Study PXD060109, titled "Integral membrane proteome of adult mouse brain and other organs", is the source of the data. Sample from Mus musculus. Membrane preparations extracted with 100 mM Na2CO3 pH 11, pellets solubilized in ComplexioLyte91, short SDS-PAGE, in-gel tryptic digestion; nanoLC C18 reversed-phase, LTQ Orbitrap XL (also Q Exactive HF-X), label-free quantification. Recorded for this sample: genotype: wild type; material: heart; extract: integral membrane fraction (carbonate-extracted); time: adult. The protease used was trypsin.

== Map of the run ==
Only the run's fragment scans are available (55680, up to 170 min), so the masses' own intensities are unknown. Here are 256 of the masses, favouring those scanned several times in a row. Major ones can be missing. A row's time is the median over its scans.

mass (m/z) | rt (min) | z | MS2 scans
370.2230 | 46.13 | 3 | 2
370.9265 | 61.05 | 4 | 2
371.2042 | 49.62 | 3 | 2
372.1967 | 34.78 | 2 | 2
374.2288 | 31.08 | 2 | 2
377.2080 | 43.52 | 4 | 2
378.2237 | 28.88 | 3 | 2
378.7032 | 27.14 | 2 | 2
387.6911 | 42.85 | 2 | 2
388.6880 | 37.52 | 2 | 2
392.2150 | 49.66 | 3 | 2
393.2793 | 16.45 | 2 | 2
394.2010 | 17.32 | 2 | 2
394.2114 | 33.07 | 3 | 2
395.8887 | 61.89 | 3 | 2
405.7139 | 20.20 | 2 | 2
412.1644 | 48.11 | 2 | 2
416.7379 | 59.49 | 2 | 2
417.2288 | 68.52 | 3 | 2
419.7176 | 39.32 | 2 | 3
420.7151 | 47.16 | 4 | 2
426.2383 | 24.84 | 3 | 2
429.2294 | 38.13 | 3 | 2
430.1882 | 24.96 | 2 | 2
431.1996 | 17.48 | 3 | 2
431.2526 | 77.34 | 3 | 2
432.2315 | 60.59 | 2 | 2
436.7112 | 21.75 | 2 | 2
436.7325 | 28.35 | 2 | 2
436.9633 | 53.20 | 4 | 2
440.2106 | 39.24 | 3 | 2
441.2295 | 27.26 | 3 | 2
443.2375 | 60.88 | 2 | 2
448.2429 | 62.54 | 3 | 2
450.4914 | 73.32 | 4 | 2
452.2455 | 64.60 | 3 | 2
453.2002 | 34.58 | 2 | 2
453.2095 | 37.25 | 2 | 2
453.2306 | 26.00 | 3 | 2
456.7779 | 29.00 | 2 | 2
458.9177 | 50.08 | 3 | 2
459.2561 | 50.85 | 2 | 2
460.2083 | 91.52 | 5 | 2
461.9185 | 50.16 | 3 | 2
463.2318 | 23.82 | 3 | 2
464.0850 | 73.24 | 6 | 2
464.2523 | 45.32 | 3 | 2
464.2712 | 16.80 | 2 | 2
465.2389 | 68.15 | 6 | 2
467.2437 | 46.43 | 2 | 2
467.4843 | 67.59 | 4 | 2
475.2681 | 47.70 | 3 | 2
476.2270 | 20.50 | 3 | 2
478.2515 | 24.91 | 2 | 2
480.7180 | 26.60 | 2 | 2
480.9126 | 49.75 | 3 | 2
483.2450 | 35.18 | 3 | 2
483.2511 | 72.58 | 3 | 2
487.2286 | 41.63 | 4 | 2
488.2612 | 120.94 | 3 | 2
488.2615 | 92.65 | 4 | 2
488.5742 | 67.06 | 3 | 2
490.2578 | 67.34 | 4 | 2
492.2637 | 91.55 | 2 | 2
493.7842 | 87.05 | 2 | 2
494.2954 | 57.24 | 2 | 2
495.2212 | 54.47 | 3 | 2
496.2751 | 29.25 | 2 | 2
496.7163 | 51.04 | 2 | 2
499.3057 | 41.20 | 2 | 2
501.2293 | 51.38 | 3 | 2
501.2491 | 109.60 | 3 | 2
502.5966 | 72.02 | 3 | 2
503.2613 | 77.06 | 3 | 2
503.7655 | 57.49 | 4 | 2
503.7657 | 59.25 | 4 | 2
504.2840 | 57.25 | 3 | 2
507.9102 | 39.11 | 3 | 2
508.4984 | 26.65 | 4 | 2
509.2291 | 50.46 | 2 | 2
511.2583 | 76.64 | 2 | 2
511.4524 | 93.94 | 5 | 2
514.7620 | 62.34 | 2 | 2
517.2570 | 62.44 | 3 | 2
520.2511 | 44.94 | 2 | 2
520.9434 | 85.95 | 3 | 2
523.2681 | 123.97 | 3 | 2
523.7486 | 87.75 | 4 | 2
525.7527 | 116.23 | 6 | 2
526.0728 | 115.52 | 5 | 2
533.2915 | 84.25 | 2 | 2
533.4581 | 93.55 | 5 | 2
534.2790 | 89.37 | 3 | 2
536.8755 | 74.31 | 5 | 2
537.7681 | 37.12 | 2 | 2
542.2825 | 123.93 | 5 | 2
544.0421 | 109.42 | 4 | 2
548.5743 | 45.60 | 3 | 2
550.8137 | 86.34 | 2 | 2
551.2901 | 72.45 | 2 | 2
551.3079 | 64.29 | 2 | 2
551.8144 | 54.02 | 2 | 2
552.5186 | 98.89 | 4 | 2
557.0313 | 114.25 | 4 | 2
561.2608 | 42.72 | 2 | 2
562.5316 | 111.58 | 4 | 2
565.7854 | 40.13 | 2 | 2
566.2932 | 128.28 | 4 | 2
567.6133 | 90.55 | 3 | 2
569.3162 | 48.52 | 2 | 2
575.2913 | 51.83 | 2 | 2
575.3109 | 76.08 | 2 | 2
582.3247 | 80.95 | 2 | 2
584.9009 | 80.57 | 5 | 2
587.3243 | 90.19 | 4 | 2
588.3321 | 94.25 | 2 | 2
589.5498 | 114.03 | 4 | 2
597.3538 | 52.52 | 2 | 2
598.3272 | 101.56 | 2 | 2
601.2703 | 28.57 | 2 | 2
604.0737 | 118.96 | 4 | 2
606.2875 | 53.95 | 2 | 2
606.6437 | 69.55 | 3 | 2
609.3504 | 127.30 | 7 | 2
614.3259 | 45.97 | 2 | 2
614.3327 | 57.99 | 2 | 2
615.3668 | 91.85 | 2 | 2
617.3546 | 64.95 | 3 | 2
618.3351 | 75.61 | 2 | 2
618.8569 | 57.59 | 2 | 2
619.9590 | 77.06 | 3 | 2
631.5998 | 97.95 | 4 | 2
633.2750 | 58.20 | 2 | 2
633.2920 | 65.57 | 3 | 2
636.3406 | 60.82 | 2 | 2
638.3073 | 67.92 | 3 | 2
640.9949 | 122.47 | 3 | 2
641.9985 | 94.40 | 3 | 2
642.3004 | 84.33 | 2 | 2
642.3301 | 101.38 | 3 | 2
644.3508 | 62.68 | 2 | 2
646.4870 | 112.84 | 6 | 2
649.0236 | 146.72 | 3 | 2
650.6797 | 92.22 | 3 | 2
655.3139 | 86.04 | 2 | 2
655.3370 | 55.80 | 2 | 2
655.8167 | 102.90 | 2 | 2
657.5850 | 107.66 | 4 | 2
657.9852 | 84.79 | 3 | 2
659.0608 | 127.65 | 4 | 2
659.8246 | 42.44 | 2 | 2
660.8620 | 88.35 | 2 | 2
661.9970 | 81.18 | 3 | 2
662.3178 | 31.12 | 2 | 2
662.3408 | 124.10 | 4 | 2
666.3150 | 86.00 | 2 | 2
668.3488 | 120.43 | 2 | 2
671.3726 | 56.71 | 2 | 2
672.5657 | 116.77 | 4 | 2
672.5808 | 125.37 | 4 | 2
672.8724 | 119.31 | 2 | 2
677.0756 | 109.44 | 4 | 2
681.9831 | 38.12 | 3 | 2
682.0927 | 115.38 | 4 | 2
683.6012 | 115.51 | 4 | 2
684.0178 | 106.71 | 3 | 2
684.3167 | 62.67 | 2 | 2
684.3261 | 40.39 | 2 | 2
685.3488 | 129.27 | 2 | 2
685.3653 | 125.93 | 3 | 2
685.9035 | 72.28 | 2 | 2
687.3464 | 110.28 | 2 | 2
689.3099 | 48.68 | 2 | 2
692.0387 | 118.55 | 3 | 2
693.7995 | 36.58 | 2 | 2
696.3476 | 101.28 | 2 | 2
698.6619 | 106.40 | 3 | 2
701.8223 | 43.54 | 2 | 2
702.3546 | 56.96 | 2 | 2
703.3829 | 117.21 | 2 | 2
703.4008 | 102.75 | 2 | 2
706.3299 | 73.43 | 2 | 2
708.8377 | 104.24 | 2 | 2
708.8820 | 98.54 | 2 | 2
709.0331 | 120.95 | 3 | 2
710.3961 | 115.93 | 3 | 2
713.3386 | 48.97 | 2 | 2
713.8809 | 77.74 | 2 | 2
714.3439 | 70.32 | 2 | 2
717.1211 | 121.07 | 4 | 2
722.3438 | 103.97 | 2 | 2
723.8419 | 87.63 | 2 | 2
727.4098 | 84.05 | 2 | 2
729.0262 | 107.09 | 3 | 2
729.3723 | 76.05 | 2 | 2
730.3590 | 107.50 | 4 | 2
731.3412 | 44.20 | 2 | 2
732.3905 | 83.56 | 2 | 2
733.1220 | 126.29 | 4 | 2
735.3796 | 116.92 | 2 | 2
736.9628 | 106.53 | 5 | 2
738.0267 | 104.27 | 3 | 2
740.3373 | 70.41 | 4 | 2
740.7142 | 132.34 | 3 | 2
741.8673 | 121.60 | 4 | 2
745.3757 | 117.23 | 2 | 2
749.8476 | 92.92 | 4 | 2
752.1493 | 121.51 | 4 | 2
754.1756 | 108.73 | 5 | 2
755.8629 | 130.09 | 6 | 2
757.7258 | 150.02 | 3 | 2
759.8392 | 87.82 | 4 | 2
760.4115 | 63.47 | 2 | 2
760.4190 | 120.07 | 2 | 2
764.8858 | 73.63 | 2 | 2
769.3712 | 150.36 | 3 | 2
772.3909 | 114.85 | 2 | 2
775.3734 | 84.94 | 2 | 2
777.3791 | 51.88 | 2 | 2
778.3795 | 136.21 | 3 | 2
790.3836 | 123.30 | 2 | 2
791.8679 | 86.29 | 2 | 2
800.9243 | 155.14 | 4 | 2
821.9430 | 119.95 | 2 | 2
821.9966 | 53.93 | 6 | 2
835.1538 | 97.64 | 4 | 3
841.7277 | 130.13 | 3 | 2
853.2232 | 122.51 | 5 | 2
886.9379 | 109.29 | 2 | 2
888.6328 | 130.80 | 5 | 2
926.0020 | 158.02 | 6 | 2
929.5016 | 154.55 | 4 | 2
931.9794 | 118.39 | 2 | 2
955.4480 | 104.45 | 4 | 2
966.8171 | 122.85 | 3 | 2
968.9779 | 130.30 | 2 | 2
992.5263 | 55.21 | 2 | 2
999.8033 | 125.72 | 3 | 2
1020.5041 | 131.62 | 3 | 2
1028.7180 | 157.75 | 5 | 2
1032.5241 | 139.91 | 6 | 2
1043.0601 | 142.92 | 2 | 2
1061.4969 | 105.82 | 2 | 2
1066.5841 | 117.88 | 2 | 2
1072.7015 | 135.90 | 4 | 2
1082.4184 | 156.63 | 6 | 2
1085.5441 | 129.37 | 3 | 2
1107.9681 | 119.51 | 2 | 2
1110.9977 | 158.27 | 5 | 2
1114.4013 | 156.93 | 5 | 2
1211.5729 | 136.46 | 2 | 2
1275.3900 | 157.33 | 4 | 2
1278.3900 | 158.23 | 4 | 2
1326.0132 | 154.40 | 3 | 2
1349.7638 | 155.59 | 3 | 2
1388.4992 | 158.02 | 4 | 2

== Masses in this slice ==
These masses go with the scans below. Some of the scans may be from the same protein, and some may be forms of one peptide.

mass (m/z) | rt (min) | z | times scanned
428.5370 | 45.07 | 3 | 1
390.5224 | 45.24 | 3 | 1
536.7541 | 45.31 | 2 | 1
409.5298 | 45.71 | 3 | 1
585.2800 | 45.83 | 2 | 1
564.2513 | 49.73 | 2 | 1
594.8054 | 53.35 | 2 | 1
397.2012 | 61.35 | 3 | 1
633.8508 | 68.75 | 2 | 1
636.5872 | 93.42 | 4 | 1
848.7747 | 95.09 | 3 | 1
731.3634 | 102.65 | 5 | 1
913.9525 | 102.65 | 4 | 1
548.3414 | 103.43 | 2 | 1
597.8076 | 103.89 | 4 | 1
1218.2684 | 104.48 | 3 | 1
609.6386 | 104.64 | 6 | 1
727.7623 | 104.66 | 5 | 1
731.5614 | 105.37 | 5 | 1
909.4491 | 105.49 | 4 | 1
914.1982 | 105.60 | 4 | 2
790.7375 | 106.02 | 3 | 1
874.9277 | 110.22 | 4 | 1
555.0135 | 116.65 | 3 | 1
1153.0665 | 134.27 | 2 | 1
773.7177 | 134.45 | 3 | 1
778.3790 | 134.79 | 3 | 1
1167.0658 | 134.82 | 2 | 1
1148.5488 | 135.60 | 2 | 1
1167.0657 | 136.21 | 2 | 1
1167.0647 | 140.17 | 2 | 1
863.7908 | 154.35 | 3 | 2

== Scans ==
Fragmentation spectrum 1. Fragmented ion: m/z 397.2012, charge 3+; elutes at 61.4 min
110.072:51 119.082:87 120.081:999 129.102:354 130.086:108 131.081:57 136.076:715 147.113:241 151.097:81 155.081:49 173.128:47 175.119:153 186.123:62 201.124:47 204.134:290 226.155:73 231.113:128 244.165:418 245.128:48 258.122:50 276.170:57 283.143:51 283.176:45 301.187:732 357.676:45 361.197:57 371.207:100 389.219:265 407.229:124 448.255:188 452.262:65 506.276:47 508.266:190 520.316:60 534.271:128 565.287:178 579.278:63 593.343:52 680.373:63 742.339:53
Rank 1: FKN(deam)STYFPGK, probability 95%
From: Band 3 anion transport protein (Slc4a1, P04919)
Fragment assignments:
ion	m/z
imm F	120.081
y(1)-H2O	129.102
y(1)-NH3	130.086
imm Y	136.076
y(1)	147.113
y(3)^2	151.097
internal-PG	155.081
y(2)-H2O	186.123
y(2)	204.134
internal-FP	245.128
b(2)	276.170
y(3)-H2O	283.176
y(3)	301.187
y(4)	448.255
b(5)	579.278
b(6)	742.339

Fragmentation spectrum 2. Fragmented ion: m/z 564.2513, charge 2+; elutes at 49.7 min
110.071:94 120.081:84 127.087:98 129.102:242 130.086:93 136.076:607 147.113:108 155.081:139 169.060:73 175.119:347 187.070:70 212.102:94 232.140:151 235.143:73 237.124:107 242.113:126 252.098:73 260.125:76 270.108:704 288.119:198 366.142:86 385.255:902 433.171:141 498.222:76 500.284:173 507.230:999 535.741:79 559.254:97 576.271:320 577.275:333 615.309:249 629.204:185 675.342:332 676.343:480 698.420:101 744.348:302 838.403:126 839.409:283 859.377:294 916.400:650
Rank 1: GGPGDEDDPLR, probability 99%
From: Band 3 anion transport protein (Slc4a1, P04919)
Fragment assignments:
ion	m/z
internal-GP-CO	127.087
internal-GP	155.081
y(1)	175.119
b(3)	212.102
internal-PGD	270.108
b(5)-H2O	366.142
y(3)	385.255
y(9)-H2O^2	498.222
y(4)	500.284
y(9)^2	507.230
y(10)^2	535.741
y(5)	615.309
internal-PGDEDD	629.204
y(6)	744.348
y(7)	859.377
y(8)	916.400

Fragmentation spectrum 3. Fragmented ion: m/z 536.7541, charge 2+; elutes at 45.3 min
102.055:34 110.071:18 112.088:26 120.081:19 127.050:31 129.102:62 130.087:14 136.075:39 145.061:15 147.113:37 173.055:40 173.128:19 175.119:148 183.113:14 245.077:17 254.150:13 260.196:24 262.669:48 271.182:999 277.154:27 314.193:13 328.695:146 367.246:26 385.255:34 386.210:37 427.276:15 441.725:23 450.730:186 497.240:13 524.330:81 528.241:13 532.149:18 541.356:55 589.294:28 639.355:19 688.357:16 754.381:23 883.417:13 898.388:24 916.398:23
Rank 1: GDEDDPLRR, probability 99%
From: Band 3 anion transport protein (Slc4a1, P04919)
Fragment assignments:
ion	m/z
imm E	102.055
imm R-NH3	112.088
a(2)	145.061
b(2)	173.055
y(1)	175.119
internal-DE	245.077
y(4)-NH3^2	262.669
y(4)^2	271.182
y(2)-NH3	314.193
y(5)^2	328.695
internal-PLR	367.246
y(6)^2	386.210
y(3)-NH3	427.276
y(7)-H2O^2	441.725
y(7)^2	450.730
y(4)-NH3	524.330
prec-NH3^2	528.241
b(5)	532.149
y(4)	541.356
y(5)-NH3	639.355
y(6)-NH3	754.381
b(8)	898.388

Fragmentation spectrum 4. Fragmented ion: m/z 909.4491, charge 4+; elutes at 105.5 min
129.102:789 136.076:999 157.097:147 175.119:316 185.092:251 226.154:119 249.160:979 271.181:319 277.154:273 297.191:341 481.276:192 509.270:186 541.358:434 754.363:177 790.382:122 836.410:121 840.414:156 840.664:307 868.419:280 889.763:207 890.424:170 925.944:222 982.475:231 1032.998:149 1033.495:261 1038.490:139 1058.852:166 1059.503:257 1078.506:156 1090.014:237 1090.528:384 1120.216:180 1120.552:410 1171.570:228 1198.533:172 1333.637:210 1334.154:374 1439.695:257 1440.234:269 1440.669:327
Rank 1: YLPSPAKPDPNLYNTLDLN(-nh3)GGKGGPGDEDDPLRR, probability 30%
From: Band 3 anion transport protein (Slc4a1, P04919), if the peptide is right
Fragment assignments:
ion	m/z
imm Y	136.076
internal-PS-CO	157.097
y(1)	175.119
internal-PS	185.092
internal-KP	226.154
a(2)	249.160
y(4)^2	271.181
b(2)	277.154
internal-PAK	297.191
internal-PSPAK	481.276
internal-PAKPD	509.270
y(4)	541.358
y(15)-H2O^2	754.363
b(15)^2	836.410
y(32)^4	840.414
y(32)^4 13C	840.664
y(17)^2	868.419
y(18)^2	925.944
y(19)^2	982.475
y(20)^2	1032.998
y(20)^2 13C	1033.495
y(30)^3	1058.852
y(21)^2	1090.014
y(32)^3	1120.216
y(32)^3 13C	1120.552
y(22)^2	1171.570
y(25)^2	1333.637
y(27)^2	1439.695

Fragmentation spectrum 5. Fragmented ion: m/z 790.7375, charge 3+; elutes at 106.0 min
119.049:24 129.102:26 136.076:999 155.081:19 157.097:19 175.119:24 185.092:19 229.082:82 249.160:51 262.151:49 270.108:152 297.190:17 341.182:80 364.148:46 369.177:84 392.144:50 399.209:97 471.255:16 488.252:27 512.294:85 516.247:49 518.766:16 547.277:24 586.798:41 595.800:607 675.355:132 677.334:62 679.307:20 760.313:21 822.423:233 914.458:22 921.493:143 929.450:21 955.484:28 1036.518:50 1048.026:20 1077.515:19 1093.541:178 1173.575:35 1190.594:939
Rank 1: unknown

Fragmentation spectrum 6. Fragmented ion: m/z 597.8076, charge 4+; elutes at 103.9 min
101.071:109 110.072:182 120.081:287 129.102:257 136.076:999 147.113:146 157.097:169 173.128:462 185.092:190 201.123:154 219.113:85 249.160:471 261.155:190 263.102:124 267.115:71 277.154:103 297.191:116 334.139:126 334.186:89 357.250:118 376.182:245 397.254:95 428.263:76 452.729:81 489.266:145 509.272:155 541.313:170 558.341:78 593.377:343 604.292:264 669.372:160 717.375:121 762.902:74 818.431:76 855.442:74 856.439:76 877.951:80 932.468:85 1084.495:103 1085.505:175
Rank 1: YLPSPAKPDPNLYNTLDLN(deam)GGK, probability 90%
From: Band 3 anion transport protein (Slc4a1, P04919)
Fragment assignments:
ion	m/z
y(1)-H2O	129.102
imm Y	136.076
y(1)	147.113
a(2)	249.160
y(3)	261.155
b(2)	277.154
internal-PAK	297.191
y(4)	376.182
y(5)	489.266
internal-PAKPD	509.272
y(6)	604.292
y(7)	717.375
y(8)	818.431
y(9)	932.468

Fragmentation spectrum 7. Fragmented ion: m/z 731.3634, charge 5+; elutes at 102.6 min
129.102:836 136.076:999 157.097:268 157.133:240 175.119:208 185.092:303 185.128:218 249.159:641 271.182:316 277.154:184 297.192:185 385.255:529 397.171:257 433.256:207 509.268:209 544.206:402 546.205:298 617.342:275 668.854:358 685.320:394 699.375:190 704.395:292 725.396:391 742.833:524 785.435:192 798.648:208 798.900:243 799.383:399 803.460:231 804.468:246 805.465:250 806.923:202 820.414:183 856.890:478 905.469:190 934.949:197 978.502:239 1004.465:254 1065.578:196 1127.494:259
Rank 1: RYLPSPAKPDPNLYNTLDLN(deam)GGKGGPGDEDDPLR, probability 90%
From: Band 3 anion transport protein (Slc4a1, P04919)
Fragment assignments:
ion	m/z
imm Y	136.076
internal-PS-CO	157.097
y(1)	175.119
internal-PS	185.092
internal-YL-CO	249.159
internal-YL	277.154
internal-PAK	297.192
y(3)	385.255
b(3)	433.256
internal-PAKPD	509.268
b(5)	617.342
b(12)^2	668.854
y(14)^2	685.320
b(13)^2	725.396
y(15)^2	742.833
b(7)	785.435
y(16)^2	799.383
b(14)^2	806.923
y(17)^2	856.890
b(16)-H2O^2	905.469
y(11)	1127.494

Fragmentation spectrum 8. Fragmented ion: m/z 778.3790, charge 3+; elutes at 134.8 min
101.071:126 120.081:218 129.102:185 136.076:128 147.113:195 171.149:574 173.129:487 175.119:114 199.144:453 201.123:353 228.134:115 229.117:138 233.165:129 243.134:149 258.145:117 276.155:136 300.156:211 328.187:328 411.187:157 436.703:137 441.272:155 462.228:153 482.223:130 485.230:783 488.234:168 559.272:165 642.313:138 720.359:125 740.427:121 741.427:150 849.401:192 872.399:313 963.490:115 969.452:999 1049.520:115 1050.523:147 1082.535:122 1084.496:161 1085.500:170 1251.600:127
Rank 1: SLESFLDC(cam)SLVLPPTDAPS(fo)EK, probability 40%
From: Band 3 anion transport protein (Slc4a1, P04919), if the peptide is right
Fragment assignments:
ion	m/z
imm F	120.081
y(1)-H2O	129.102
y(1)	147.113
a(2)	173.129
b(2)	201.123
internal-LD	229.117
internal-LE	243.134
y(2)-H2O	258.145
y(2)	276.155
internal-PPTD	411.187
y(8)^2	436.703
internal-PPTDA	482.223
y(9)^2	485.230
y(4)	488.234
y(5)	559.272
y(8)	872.399
y(9)	969.452
y(10)	1082.535
b(11)	1251.600

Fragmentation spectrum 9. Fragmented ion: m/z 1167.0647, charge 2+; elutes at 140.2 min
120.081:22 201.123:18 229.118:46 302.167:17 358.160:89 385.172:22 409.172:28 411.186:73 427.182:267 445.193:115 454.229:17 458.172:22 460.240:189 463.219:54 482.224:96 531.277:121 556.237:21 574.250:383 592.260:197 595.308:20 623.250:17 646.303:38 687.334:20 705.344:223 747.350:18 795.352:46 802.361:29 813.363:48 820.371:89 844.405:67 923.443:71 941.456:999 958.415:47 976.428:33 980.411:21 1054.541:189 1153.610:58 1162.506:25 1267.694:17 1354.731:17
Rank 1: (fo)-SLESFLDC(cam)SLVLPPTDAPSEK, probability 85%; alternatively S(fo)LESFLDC(cam)SLVLPPTDAPSEK, probability 5%
Positional isomers that this scan does not fully resolve.
From: Band 3 anion transport protein (Slc4a1, P04919)
Fragment assignments, taking the likeliest candidate:
ion	m/z
imm F	120.081
a(2)	201.123
b(2)	229.118
b(3)	358.160
internal-PTDA	385.172
internal-PPTD	411.186
b(4)-H2O	427.182
b(4)	445.193
y(4)	460.240
internal-SFLD	463.219
internal-PPTDA	482.224
y(5)	531.277
b(5)-H2O	574.250
b(5)	592.260
y(6)	646.303
b(6)-H2O	687.334
b(6)	705.344
y(7)	747.350
b(7)-H2O	802.361
b(7)	820.371
y(8)	844.405
y(9)-H2O	923.443
y(9)	941.456
b(8)	980.411
y(10)	1054.541
y(11)	1153.610
b(10)-H2O	1162.506

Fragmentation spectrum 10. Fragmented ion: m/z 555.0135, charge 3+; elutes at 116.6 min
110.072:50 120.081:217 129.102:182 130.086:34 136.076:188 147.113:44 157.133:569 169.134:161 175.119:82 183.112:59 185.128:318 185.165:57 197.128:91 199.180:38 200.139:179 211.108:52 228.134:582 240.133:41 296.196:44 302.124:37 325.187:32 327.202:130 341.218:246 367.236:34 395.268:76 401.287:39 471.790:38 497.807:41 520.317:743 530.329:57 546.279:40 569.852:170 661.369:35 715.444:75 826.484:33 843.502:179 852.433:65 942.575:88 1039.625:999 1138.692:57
Rank 1: ALLNLVPVQK(cam)ELLR, probability 75%
From: Band 3 anion transport protein (Slc4a1, P04919), if the peptide is right
Fragment assignments:
ion	m/z
a(2)	157.133
internal-VP-CO	169.134
y(1)	175.119
b(2)	185.128
internal-VP	197.128
internal-LN-CO	200.139
internal-LN	228.134
internal-VPV	296.196
internal-PVQ	325.187
internal-NLV	327.202
internal-LLN	341.218
y(3)	401.287
y(7)^2	471.790
y(8)^2	520.317
y(4)	530.329
y(9)^2	569.852
y(5)	715.444
y(6)-NH3	826.484
y(6)	843.502
y(7)	942.575
y(8)	1039.625
y(9)	1138.692

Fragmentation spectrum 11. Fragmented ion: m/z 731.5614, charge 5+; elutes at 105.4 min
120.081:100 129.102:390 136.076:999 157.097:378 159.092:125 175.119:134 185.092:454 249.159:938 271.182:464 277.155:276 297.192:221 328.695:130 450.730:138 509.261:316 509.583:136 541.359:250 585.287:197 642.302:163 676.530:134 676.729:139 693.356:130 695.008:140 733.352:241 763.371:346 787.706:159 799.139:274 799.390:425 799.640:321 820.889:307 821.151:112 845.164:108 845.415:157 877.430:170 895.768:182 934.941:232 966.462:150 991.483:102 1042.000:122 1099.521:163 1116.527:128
Rank 1: YLPSPAKPDPNLYNTLDLN(deam)GGKGGPGDEDDPLRR isolated at M+1, probability 90%
From: Band 3 anion transport protein (Slc4a1, P04919)
Fragment assignments:
ion	m/z
imm Y	136.076
internal-PS-CO	157.097
y(1)	175.119
internal-PS	185.092
a(2)	249.159
y(4)^2	271.182
b(2)	277.155
internal-PAK	297.192
y(5)^2	328.695
y(7)^2	450.730
y(4)	541.359
y(10)^2	585.287
y(12)^2	642.302
y(20)^3	695.008
y(15)^2	763.371
y(16)^2	820.889
y(17)^2	877.430
y(18)^2	934.941
y(19)^2	991.483
y(20)^2	1042.000

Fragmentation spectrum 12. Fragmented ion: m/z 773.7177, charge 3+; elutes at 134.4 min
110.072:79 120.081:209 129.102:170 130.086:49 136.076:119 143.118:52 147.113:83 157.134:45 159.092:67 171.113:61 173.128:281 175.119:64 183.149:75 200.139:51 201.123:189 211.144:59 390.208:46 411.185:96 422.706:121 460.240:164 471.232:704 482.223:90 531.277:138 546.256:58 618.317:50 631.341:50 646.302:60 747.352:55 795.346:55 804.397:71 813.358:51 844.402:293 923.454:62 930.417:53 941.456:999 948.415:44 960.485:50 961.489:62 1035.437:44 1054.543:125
Rank 1: SLESFLDC(pam)SLVLPPTDAPSEK, probability 35%
From: Band 3 anion transport protein (Slc4a1, P04919), if the peptide is right
Fragment assignments:
ion	m/z
imm F	120.081
y(1)-H2O	129.102
y(1)-NH3	130.086
y(1)	147.113
a(2)	173.128
internal-LP-CO	183.149
b(2)	201.123
internal-LP	211.144
internal-PPTD	411.185
y(8)^2	422.706
y(4)	460.240
y(9)^2	471.232
internal-PPTDA	482.223
y(5)	531.277
b(5)-H2O	546.256
y(6)	646.302
y(7)	747.352
y(8)	844.402
y(9)-H2O	923.454
y(9)	941.456
b(8)-H2O	948.415
b(9)-H2O	1035.437
y(10)	1054.543

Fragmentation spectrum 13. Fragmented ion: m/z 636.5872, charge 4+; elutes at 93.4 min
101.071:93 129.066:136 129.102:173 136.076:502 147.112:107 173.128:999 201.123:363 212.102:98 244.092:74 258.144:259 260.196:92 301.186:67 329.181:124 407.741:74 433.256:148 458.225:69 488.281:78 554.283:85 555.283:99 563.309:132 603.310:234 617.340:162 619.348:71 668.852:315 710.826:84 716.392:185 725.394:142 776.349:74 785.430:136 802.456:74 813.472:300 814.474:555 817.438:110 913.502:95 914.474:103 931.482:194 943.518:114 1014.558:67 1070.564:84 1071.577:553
Compared with scan 7, the neutral mass is about 1109.46 Da lighter. Recurring here: that scan's b(3), b(5), b(7), b(12)^2 and b(13)^2.
Rank 1: RYLPSPAKPDPNLYNTLDLNGGK, probability 99%
From: Band 3 anion transport protein (Slc4a1, P04919)
Fragment assignments:
ion	m/z
y(1)-H2O	129.102
imm Y	136.076
y(1)	147.112
internal-NTL	329.181
b(3)	433.256
y(5)	488.281
b(10)^2	563.309
y(6)	603.310
b(5)	617.340
b(12)^2	668.852
y(7)	716.392
b(13)^2	725.394
b(7)	785.430
y(8)	817.438
b(16)^2	914.474
y(9)	931.482

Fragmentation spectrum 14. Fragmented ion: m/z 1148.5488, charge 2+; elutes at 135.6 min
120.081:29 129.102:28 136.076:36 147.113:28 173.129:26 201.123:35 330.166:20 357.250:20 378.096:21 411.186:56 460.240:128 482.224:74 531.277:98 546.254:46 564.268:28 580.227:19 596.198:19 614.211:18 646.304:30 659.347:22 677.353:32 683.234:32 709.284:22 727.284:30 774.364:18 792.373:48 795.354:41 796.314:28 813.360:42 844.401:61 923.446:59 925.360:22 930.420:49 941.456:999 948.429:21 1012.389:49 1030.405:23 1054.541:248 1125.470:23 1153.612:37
Relative to scan 9, this peptide measures about 37.03 Da lighter. The peaks in common include that scan's y(4), y(5), y(6), y(8), y(9), y(10) and y(11).
Rank 1: SLESFLDC(triox)SLVLPPTDAPSEK, probability 90%
From: Band 3 anion transport protein (Slc4a1, P04919)
Fragment assignments:
ion	m/z
imm F	120.081
y(1)-H2O	129.102
y(1)	147.113
a(2)	173.129
b(2)	201.123
b(3)	330.166
internal-PPTD	411.186
y(4)	460.240
internal-PPTDA	482.224
y(5)	531.277
b(5)-H2O	546.254
b(5)	564.268
y(6)	646.304
b(6)	677.353
b(7)-H2O	774.364
b(7)	792.373
y(8)	844.401
y(9)-H2O	923.446
b(8)-H2O	925.360
y(9)	941.456
b(9)-H2O	1012.389
b(9)	1030.405
y(10)	1054.541
b(10)-H2O	1125.470
y(11)	1153.612

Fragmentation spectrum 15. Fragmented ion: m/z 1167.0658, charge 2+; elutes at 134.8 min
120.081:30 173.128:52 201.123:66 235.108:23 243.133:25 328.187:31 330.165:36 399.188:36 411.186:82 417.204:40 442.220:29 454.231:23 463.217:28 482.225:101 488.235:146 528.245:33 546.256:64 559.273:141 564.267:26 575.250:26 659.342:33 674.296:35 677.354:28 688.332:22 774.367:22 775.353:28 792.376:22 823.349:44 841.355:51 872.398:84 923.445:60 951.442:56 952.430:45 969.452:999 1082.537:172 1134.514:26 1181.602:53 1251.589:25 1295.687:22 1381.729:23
Relative to scan 14, the neutral mass is about 37.03 Da heavier. Shared peaks include scan 14's b(2), b(3), b(5), b(6) and b(7).
Rank 1: SLESFLDC(cam)SLVLPPTDAPS(fo)EK, probability 85%
From: Band 3 anion transport protein (Slc4a1, P04919)
Fragment assignments:
ion	m/z
imm F	120.081
a(2)	173.128
b(2)	201.123
internal-SF	235.108
internal-LE	243.133
b(3)	330.165
b(4)-H2O	399.188
internal-PPTD	411.186
b(4)	417.204
internal-SFLD	463.217
internal-PPTDA	482.225
y(4)	488.235
b(5)-H2O	546.256
y(5)	559.273
b(5)	564.267
b(6)-H2O	659.342
y(6)	674.296
b(6)	677.354
b(7)-H2O	774.367
y(7)	775.353
b(7)	792.376
y(8)	872.398
y(9)-H2O	951.442
y(9)-NH3	952.430
y(9)	969.452
y(10)	1082.537
b(10)-H2O	1134.514
y(11)	1181.602
b(11)	1251.589
y(13)	1381.729

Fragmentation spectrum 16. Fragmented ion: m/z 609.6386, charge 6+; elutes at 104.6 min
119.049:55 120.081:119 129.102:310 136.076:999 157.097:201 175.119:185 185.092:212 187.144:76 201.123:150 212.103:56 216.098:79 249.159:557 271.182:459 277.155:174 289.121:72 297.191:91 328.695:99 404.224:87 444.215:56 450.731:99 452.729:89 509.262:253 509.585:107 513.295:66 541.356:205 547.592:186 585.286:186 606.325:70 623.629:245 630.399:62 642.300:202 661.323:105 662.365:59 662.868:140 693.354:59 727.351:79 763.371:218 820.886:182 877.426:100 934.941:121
Against scan 3, this peptide measures about 2580.29 Da heavier. Recurring here: that scan's y(1), y(4), y(4)^2, y(5)^2 and y(7)^2.
Rank 1: YLPSPAKPDPNLYNTLDLN(deam)GGKGGPGDEDDPLRR, probability 90%
From: Band 3 anion transport protein (Slc4a1, P04919)
Fragment assignments:
ion	m/z
imm Y	136.076
internal-PS-CO	157.097
y(1)	175.119
internal-PS	185.092
internal-PN	212.103
internal-NT	216.098
a(2)	249.159
y(4)^2	271.182
b(2)	277.155
internal-PAK	297.191
y(5)^2	328.695
y(7)^2	450.731
y(4)	541.356
y(16)^3	547.592
y(10)^2	585.286
internal-PAKPDP	606.325
y(18)^3	623.629
y(12)^2	642.300
y(19)^3	661.323
y(15)^2	763.371
y(16)^2	820.886
y(17)^2	877.426
y(18)^2	934.941

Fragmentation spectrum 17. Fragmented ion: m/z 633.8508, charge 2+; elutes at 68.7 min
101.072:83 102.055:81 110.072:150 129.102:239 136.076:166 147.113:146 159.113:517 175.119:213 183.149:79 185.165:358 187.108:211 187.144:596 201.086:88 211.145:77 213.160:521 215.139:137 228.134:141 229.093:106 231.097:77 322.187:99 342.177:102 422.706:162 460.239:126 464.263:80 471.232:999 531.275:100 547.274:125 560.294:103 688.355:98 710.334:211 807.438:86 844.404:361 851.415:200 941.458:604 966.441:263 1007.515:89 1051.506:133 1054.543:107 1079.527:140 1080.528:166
Compared with scan 14, the neutral mass is about 1029.40 Da lighter. Shared peaks include that scan's y(1), y(4), y(5), y(8), y(9) and y(10).
Rank 1: LVLPPTDAPSEK, probability 99%
From: Band 3 anion transport protein (Slc4a1, P04919)
Fragment assignments:
ion	m/z
imm E	102.055
y(1)-H2O	129.102
y(1)	147.113
internal-LP-CO	183.149
a(2)	185.165
internal-LP	211.145
b(2)	213.160
y(8)^2	422.706
y(4)	460.239
y(9)^2	471.232
y(5)	531.275
y(8)	844.404
y(9)	941.458
y(10)	1054.543

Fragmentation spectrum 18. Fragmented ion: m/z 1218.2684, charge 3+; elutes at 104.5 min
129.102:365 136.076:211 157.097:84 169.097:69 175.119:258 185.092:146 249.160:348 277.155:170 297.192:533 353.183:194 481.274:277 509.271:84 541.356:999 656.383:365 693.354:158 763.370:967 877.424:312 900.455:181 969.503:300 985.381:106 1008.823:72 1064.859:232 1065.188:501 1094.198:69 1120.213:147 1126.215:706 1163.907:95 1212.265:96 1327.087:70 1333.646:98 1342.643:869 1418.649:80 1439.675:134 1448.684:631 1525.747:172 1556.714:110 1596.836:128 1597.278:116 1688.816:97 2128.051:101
The same neutral mass as scan 16, at another charge and at about the same time. Shared peaks include scan 16's b(2), y(1), y(4), y(15)^2 and y(17)^2.
Rank 1: YLPSPAKPDPNLYNTLDLN(deam)GGKGGPGDEDDPLRR, probability 90%
From: Band 3 anion transport protein (Slc4a1, P04919)
Fragment assignments:
ion	m/z
imm Y	136.076
internal-PS-CO	157.097
internal-PA	169.097
y(1)	175.119
internal-PS	185.092
a(2)	249.160
b(2)	277.155
internal-PAK	297.192
internal-PSPA	353.183
internal-PSPAK	481.274
internal-PAKPD	509.271
y(4)	541.356
y(5)	656.383
y(15)^2	763.370
y(17)^2	877.424
y(7)	900.455
b(9)	969.503
y(32)^3	1126.215
y(33)^3	1163.907
prec-H2O^3	1212.265
y(25)-H2O^2	1333.646
y(25)^2	1342.643
y(27)-H2O^2	1439.675
y(27)^2	1448.684
y(15)	1525.747
b(30)^2	1556.714
y(32)^2	1688.816
b(19)	2128.051

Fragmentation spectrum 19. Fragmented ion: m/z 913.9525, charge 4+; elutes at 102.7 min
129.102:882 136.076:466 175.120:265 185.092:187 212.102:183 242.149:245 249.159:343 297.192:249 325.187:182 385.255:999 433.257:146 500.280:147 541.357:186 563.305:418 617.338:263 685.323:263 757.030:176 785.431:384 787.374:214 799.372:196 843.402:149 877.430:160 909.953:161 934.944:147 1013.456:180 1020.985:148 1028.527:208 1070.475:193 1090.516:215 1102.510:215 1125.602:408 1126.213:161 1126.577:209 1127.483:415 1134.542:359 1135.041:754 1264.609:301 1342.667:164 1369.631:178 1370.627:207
Same neutral mass as scan 7, in a different charge state and at about the same time. Recurring here: scan 7's b(3), b(5), b(7), y(1), y(3), y(11), y(14)^2 and y(16)^2.
Rank 1: RYLPSPAKPDPNLYNTLDLN(deam)GGKGGPGDEDDPLR, probability 90%
From: Band 3 anion transport protein (Slc4a1, P04919)
Fragment assignments:
ion	m/z
imm Y	136.076
y(1)	175.120
internal-PS	185.092
internal-PN	212.102
internal-PAK	297.192
internal-PNL	325.187
y(3)	385.255
b(3)	433.257
y(4)	500.280
b(10)^2	563.305
b(5)	617.338
y(14)^2	685.323
b(7)	785.431
y(16)^2	799.372
y(24)^3	843.402
y(9)	1013.456
y(20)^2	1020.985
b(18)^2	1028.527
y(10)	1070.475
y(21)^2	1102.510
b(10)	1125.602
y(11)	1127.483
y(24)^2	1264.609
y(14)	1369.631
y(26)^2	1370.627

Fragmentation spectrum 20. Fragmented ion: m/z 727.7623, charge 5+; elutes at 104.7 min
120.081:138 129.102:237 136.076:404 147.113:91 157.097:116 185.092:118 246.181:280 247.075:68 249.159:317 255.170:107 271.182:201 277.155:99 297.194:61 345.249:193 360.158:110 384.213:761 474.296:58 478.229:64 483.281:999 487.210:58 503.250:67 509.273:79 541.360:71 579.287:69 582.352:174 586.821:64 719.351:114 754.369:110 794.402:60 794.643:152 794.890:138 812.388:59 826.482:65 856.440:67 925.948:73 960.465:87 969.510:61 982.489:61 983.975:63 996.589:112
Rank 1: YLPSPAKPDPNLYNTLDLN(-nh3)GGKGGPGDEDDPLRR, probability 30%
From: Band 3 anion transport protein (Slc4a1, P04919), if the peptide is right
Fragment assignments:
ion	m/z
imm Y	136.076
a(2)	249.159
y(4)^2	271.182
b(2)	277.155
internal-PAK	297.194
internal-PAKPD	509.273
y(4)	541.360
y(17)^3	579.287
y(15)-H2O^2	754.369
y(18)^2	925.948
b(9)	969.510
y(19)^2	982.489

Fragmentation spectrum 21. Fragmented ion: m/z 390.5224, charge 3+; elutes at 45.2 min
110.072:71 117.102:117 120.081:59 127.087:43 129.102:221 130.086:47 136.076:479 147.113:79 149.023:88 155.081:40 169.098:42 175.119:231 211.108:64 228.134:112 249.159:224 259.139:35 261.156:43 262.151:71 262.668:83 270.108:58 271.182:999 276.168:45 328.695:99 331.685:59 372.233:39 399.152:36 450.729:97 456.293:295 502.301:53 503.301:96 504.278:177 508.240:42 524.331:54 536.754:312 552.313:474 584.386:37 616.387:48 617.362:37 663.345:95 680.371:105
Compared with scan 3, this peptide measures about 97.05 Da heavier. Recurring here: that scan's y(1), y(4)^2, y(5)^2 and y(7)^2. Moved by the same mass: that scan's b(2) to 270.108 (b(3) here).
Rank 1: PGDEDDPLRR, probability 99%
From: Band 3 anion transport protein (Slc4a1, P04919)
Fragment assignments:
ion	m/z
a(2)	127.087
b(2)	155.081
y(1)	175.119
y(4)-NH3^2	262.668
b(3)	270.108
y(4)^2	271.182
y(5)^2	328.695
b(4)	399.152
y(7)^2	450.729
y(8)^2	508.240
y(4)-NH3	524.331
y(9)^2	536.754

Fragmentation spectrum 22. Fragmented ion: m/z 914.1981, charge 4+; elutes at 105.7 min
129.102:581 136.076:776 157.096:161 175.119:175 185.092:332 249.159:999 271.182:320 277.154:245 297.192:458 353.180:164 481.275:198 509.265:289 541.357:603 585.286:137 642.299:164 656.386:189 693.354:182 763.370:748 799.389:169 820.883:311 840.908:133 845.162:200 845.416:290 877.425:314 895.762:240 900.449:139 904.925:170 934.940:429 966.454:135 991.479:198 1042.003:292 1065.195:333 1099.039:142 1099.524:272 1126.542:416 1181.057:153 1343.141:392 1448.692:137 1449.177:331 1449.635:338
Rank 1: YLPSPAKPDPNLYNTLDLN(deam)GGKGGPGDEDDPLRR isolated at M+1, probability 90%
From: Band 3 anion transport protein (Slc4a1, P04919)
Fragment assignments:
ion	m/z
imm Y	136.076
internal-PS-CO	157.096
y(1)	175.119
internal-PS	185.092
a(2)	249.159
y(4)^2	271.182
b(2)	277.154
internal-PAK	297.192
internal-PSPA	353.180
internal-PSPAK	481.275
y(4)	541.357
y(10)^2	585.286
y(12)^2	642.299
y(5)	656.386
y(15)^2	763.370
y(16)^2	820.883
y(17)^2	877.425
y(7)	900.449
y(18)^2	934.940
y(19)^2	991.479
y(20)^2	1042.003
y(21)^2	1099.039
y(27)^2	1448.692

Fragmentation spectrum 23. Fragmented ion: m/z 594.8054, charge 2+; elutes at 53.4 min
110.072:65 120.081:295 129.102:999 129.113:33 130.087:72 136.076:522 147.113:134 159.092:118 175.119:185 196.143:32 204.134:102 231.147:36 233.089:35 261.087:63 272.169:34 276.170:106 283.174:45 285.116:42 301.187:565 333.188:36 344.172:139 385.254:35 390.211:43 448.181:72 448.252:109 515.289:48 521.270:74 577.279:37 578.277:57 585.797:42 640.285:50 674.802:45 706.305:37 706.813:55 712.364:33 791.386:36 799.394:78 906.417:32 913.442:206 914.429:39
Against scan 1, the neutral mass is about 0.99 Da lighter. Recurring here: that scan's b(2), y(1), y(2), y(3) and y(4).
Rank 1: FKNSTYFPGK, probability 99%
From: Band 3 anion transport protein (Slc4a1, P04919)
Fragment assignments:
ion	m/z
imm F	120.081
y(1)-H2O	129.102
y(1)-NH3	130.087
imm Y	136.076
y(1)	147.113
y(2)	204.134
b(2)	276.170
y(3)-H2O	283.174
y(3)	301.187
b(3)	390.211
y(4)	448.252
y(9)^2	521.270
prec-H2O^2	585.797
y(6)	712.364
y(7)	799.394
y(8)	913.442

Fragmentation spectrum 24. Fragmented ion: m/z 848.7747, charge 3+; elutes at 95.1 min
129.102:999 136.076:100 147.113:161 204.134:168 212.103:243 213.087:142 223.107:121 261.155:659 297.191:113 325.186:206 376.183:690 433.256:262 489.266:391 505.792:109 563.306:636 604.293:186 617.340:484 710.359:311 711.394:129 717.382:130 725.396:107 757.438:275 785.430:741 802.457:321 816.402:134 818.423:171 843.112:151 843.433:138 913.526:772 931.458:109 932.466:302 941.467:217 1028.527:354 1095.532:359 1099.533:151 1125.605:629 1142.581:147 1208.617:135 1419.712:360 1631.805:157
Compared with scan 13, this peptide measures about 0.98 Da heavier. Recurring here: that scan's b(3), b(5), b(7), b(10)^2, b(13)^2 and y(1). Shifted by that mass: that scan's y(5) to 489.266, y(6) to 604.293, y(7) to 717.382, y(8) to 818.423, y(9) to 932.466.
Rank 1: RYLPSPAKPDPNLYNTLDLN(deam)GGK, probability 99%
From: Band 3 anion transport protein (Slc4a1, P04919)
Fragment assignments:
ion	m/z
y(1)-H2O	129.102
imm Y	136.076
y(1)	147.113
y(2)	204.134
internal-PN	212.103
internal-PD	213.087
y(3)	261.155
internal-PAK	297.191
internal-PNL	325.186
y(4)	376.183
b(3)	433.256
y(5)	489.266
b(9)^2	505.792
b(10)^2	563.306
y(6)	604.293
b(5)	617.340
y(13)^2	710.359
y(7)	717.382
b(13)^2	725.396
a(7)	757.438
b(7)	785.430
y(15)^2	816.402
y(8)	818.423
b(8)	913.526
y(9)	932.466
b(18)^2	1028.527
y(10)	1095.532
b(10)	1125.605
b(20)^2	1142.581
y(11)	1208.617
y(13)	1419.712
y(15)	1631.805

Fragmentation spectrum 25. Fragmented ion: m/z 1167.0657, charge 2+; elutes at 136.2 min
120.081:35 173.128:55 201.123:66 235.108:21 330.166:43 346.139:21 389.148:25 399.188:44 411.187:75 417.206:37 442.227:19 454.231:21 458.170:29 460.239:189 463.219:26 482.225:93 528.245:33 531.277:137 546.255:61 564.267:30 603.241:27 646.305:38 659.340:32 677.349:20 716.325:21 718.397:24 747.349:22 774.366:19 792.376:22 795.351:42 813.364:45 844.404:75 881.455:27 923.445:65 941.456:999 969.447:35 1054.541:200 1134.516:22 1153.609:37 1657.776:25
Same precursor as scan 15. A modification may sit on another residue here, which would move the fragments between the two sites. The peaks in common include that scan's b(2), b(3), b(5), b(6) and b(7).
Rank 1: SLESFLDC(cam)S(fo)LVLPPTDAPSEK, probability 85%
From: Band 3 anion transport protein (Slc4a1, P04919)
Fragment assignments:
ion	m/z
imm F	120.081
a(2)	173.128
b(2)	201.123
internal-SF	235.108
b(3)	330.166
internal-LDC(cam)	389.148
b(4)-H2O	399.188
internal-PPTD	411.187
y(4)-H2O	442.227
y(4)	460.239
internal-SFLD	463.219
internal-PPTDA	482.225
y(5)	531.277
b(5)-H2O	546.255
b(5)	564.267
y(6)	646.305
b(6)-H2O	659.340
b(6)	677.349
y(7)	747.349
b(7)-H2O	774.366
b(7)	792.376
y(8)	844.404
y(9)-H2O	923.445
y(9)	941.456
y(10)	1054.541
y(11)	1153.609

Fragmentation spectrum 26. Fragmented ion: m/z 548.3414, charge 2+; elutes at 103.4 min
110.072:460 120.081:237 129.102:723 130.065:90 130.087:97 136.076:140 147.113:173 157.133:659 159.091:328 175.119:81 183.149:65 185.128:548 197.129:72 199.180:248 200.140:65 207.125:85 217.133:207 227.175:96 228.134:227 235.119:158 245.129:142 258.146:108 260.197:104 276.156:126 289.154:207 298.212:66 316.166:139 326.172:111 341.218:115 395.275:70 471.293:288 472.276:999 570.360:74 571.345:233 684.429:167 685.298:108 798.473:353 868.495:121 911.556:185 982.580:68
Rank 1: ALLNLVPVQ(deam)K, probability 99%
From: Band 3 anion transport protein (Slc4a1, P04919)
Fragment assignments:
ion	m/z
y(1)-H2O	129.102
y(1)-NH3	130.087
y(1)	147.113
a(2)	157.133
b(2)	185.128
internal-VP	197.129
internal-LL-CO	199.180
internal-LN-CO	200.140
internal-LL	227.175
internal-LN	228.134
y(2)-H2O	258.146
y(2)	276.156
b(3)	298.212
internal-PVQ(deam)	326.172
internal-LLN	341.218
y(4)	472.276
y(5)	571.345
y(6)	684.429
y(7)	798.473
y(8)	911.556

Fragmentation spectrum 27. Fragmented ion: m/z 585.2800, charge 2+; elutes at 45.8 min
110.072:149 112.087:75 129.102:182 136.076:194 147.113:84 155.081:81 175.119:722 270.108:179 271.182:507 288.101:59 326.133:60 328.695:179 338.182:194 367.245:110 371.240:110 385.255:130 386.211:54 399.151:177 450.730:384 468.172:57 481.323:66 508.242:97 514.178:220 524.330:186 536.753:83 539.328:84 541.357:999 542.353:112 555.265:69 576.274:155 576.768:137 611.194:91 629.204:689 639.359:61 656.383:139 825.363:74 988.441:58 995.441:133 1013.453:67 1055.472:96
The same neutral mass as scan 21, at another charge. Shared peaks include that scan's b(2), b(3), b(4), y(1), y(5)^2, y(7)^2, y(8)^2 and y(9)^2.
Rank 1: PGDEDDPLRR, probability 99%
From: Band 3 anion transport protein (Slc4a1, P04919)
Fragment assignments:
ion	m/z
imm R-NH3	112.087
b(2)	155.081
y(1)	175.119
b(3)	270.108
y(5)^2	328.695
internal-PLR	367.245
y(6)^2	386.211
b(4)	399.151
y(7)^2	450.730
y(8)^2	508.242
b(5)	514.178
y(4)-NH3	524.330
y(9)^2	536.753
y(4)	541.357
prec-H2O^2	576.274
prec-NH3^2	576.768
b(6)-H2O	611.194
b(6)	629.204
y(5)-NH3	639.359
y(5)	656.383
b(9)	995.441
y(9)-NH3	1055.472

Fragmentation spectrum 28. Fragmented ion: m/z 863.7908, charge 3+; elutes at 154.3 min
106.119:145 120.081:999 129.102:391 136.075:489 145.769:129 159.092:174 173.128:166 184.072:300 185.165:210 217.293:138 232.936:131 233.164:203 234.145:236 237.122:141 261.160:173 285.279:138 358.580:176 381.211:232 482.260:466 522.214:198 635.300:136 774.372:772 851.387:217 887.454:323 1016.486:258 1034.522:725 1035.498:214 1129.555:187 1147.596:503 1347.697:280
Rank 1: YTQEIFSFLISLIFIYETFSK, probability 99%
From: Band 3 anion transport protein (Slc4a1, P04919)
Fragment assignments:
ion	m/z
imm F	120.081
y(1)-H2O	129.102
imm Y	136.075
internal-IF-CO	233.164
y(2)	234.145
a(2)	237.122
internal-IF	261.160
y(3)	381.211
y(4)	482.260
b(4)	522.214
b(5)	635.300
y(6)	774.372
b(7)-H2O	851.387
y(7)	887.454
b(8)	1016.486
y(8)	1034.522
b(9)	1129.555
y(9)	1147.596
y(11)	1347.697

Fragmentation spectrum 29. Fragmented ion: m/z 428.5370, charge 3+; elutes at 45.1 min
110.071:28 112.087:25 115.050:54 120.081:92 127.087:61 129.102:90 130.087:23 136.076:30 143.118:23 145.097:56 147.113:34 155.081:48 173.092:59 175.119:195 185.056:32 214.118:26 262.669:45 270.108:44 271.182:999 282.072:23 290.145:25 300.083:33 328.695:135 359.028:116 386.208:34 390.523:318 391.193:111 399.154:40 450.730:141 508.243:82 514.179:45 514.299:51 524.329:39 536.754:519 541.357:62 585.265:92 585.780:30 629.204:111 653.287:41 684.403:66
Compared with scan 27, the neutral mass is about 114.04 Da heavier. Recurring here: scan 27's y(1), y(4), y(5)^2, y(6)^2, y(7)^2, y(8)^2 and y(9)^2.
Rank 1: GGPGDEDDPLRR, probability 99%
From: Band 3 anion transport protein (Slc4a1, P04919)
Fragment assignments:
ion	m/z
imm R-NH3	112.087
b(2)	115.050
internal-GP-CO	127.087
internal-GP	155.081
y(1)	175.119
y(4)-NH3^2	262.669
internal-PGD	270.108
y(4)^2	271.182
y(5)^2	328.695
y(6)^2	386.208
y(10)^3	390.523
internal-PGDE	399.154
y(7)^2	450.730
y(8)^2	508.243
internal-PGDED	514.179
y(4)-NH3	524.329
y(9)^2	536.754
y(4)	541.357
internal-PGDEDD	629.204

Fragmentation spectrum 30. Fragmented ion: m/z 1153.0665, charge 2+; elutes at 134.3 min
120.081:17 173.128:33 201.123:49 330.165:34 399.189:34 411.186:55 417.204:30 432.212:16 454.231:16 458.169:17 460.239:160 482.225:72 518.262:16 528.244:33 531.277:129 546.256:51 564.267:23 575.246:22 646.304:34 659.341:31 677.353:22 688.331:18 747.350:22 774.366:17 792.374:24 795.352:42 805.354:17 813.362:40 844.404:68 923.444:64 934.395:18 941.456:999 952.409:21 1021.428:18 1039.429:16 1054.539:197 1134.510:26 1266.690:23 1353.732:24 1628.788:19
Against scan 14, the neutral mass is about 9.04 Da heavier. The peaks in common include scan 14's b(6), b(7), y(4), y(5), y(6), y(8), y(9) and y(10). Shifted by that mass: that scan's b(9) to 1039.429.
Rank 1: SLESFLDC(cam)SLVLPPTDAPSEK, probability 99%
From: Band 3 anion transport protein (Slc4a1, P04919)
Fragment assignments:
ion	m/z
imm F	120.081
a(2)	173.128
b(2)	201.123
b(3)	330.165
b(4)-H2O	399.189
internal-PPTD	411.186
y(4)	460.239
internal-PPTDA	482.225
y(5)	531.277
b(5)-H2O	546.256
b(5)	564.267
y(6)	646.304
b(6)-H2O	659.341
b(6)	677.353
y(7)	747.350
b(7)-H2O	774.366
b(7)	792.374
y(8)	844.404
y(9)-H2O	923.444
b(8)-H2O	934.395
y(9)	941.456
b(8)	952.409
b(9)-H2O	1021.428
b(9)	1039.429
y(10)	1054.539
b(10)-H2O	1134.510
y(12)	1266.690
y(13)	1353.732
y(15)	1628.788

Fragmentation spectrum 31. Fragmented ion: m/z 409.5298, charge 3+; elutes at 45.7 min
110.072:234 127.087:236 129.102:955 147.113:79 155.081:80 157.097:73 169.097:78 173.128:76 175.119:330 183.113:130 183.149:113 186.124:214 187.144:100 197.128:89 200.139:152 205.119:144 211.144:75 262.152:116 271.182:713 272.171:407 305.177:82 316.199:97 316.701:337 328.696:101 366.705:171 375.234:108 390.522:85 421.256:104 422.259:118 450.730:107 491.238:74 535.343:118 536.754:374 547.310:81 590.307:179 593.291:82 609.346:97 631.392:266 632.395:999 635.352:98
Relative to scan 29, the neutral mass is about 57.02 Da lighter. The peaks in common include that scan's y(1), y(4)^2, y(5)^2, y(7)^2, y(9)^2 and y(10)^3.
Rank 1: GPGDEDDPLRR, probability 99%
From: Band 3 anion transport protein (Slc4a1, P04919)
Fragment assignments:
ion	m/z
a(2)	127.087
b(2)	155.081
y(1)	175.119
y(4)^2	271.182
y(5)^2	328.696
y(10)^3	390.522
y(7)^2	450.730
y(9)^2	536.754

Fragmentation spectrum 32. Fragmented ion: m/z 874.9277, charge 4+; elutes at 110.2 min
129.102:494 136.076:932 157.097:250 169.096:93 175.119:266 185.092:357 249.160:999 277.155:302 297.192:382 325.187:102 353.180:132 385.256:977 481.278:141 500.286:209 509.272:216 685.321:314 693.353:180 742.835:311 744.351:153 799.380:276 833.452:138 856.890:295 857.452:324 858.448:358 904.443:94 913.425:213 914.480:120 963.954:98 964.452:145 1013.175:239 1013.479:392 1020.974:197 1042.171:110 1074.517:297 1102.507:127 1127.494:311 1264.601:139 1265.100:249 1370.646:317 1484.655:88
Relative to scan 7, the neutral mass is about 156.10 Da lighter. The peaks in common include scan 7's y(1), y(3), y(11), y(14)^2, y(15)^2, y(16)^2 and y(17)^2. Shifted by that mass: scan 7's b(3) to 277.155 (b(2) here).
Rank 1: YLPSPAKPDPNLYNTLDLN(deam)GGKGGPGDEDDPLR, probability 99%
From: Band 3 anion transport protein (Slc4a1, P04919)
Fragment assignments:
ion	m/z
imm Y	136.076
internal-PS-CO	157.097
internal-PA	169.096
y(1)	175.119
internal-PS	185.092
a(2)	249.160
b(2)	277.155
internal-PAK	297.192
internal-PNL	325.187
internal-PSPA	353.180
y(3)	385.256
internal-PSPAK	481.278
y(4)	500.286
internal-PAKPD	509.272
y(14)^2	685.321
y(15)^2	742.835
y(6)	744.351
y(16)^2	799.380
y(17)^2	856.890
y(18)^2	913.425
y(19)^2	963.954
y(19)^2 13C	964.452
y(20)^2	1020.974
y(21)^2	1102.507
y(11)	1127.494
y(24)^2	1264.601
y(24)^2 13C	1265.100
y(26)^2	1370.646
y(15)	1484.655

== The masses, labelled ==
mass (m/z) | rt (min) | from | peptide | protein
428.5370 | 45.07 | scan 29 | GGPGDEDDPLRR | Slc4a1
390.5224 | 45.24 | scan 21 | PGDEDDPLRR | Slc4a1
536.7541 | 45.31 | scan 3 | GDEDDPLRR | Slc4a1
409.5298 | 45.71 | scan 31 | GPGDEDDPLRR | Slc4a1
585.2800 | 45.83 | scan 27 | PGDEDDPLRR | Slc4a1
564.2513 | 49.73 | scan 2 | GGPGDEDDPLR | Slc4a1
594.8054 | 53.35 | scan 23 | FKNSTYFPGK | Slc4a1
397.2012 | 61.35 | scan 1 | FKN(deam)STYFPGK | Slc4a1
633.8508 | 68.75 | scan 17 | LVLPPTDAPSEK | Slc4a1
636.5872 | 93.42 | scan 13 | RYLPSPAKPDPNLYNTLDLNGGK | Slc4a1
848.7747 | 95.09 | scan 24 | RYLPSPAKPDPNLYNTLDLN(deam)GGK | Slc4a1
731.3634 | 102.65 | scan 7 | RYLPSPAKPDPNLYNTLDLN(deam)GGKGGPGDEDDPLR | Slc4a1
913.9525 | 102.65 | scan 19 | RYLPSPAKPDPNLYNTLDLN(deam)GGKGGPGDEDDPLR | Slc4a1
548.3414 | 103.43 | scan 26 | ALLNLVPVQ(deam)K | Slc4a1
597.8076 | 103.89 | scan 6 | YLPSPAKPDPNLYNTLDLN(deam)GGK | Slc4a1
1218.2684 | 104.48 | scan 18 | YLPSPAKPDPNLYNTLDLN(deam)GGKGGPGDEDDPLRR | Slc4a1
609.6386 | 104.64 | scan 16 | YLPSPAKPDPNLYNTLDLN(deam)GGKGGPGDEDDPLRR | Slc4a1
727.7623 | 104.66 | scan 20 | YLPSPAKPDPNLYNTLDLN(-nh3)GGKGGPGDEDDPLRR (only a guess) | Slc4a1, if the peptide is right
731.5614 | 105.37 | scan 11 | YLPSPAKPDPNLYNTLDLN(deam)GGKGGPGDEDDPLRR isolated at M+1 | Slc4a1
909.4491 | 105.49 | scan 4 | YLPSPAKPDPNLYNTLDLN(-nh3)GGKGGPGDEDDPLRR (only a guess) | Slc4a1, if the peptide is right
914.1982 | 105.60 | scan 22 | YLPSPAKPDPNLYNTLDLN(deam)GGKGGPGDEDDPLRR isolated at M+1 | Slc4a1
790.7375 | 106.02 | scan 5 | unknown | -
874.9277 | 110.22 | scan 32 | YLPSPAKPDPNLYNTLDLN(deam)GGKGGPGDEDDPLR | Slc4a1
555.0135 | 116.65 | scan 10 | ALLNLVPVQK(cam)ELLR (uncertain) | Slc4a1, if the peptide is right
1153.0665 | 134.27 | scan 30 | SLESFLDC(cam)SLVLPPTDAPSEK | Slc4a1
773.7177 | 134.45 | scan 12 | SLESFLDC(pam)SLVLPPTDAPSEK (only a guess) | Slc4a1, if the peptide is right
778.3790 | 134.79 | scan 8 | SLESFLDC(cam)SLVLPPTDAPS(fo)EK (only a guess) | Slc4a1, if the peptide is right
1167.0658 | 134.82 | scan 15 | SLESFLDC(cam)SLVLPPTDAPS(fo)EK | Slc4a1
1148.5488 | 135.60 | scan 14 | SLESFLDC(triox)SLVLPPTDAPSEK | Slc4a1
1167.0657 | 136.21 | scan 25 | SLESFLDC(cam)S(fo)LVLPPTDAPSEK | Slc4a1
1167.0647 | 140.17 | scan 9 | (fo)-SLESFLDC(cam)SLVLPPTDAPSEK (site uncertain) | Slc4a1
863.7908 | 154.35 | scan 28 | YTQEIFSFLISLIFIYETFSK | Slc4a1

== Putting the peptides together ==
- Scans 1, 2, 3, 6, 7, 9, 11, 13, 14, 15, 16, 17, 18, 19, 21, 22, 23, 24, 25, 26, 27, 28, 29, 30, 31 and 32: 15 peptides of Band 3 anion transport protein (Slc4a1, P04919). These scans cover residues 323-353, 359-393, 538-558 and 609-618 of its 929 residues. Scans 4, 8, 10, 12 and 20 may belong here too.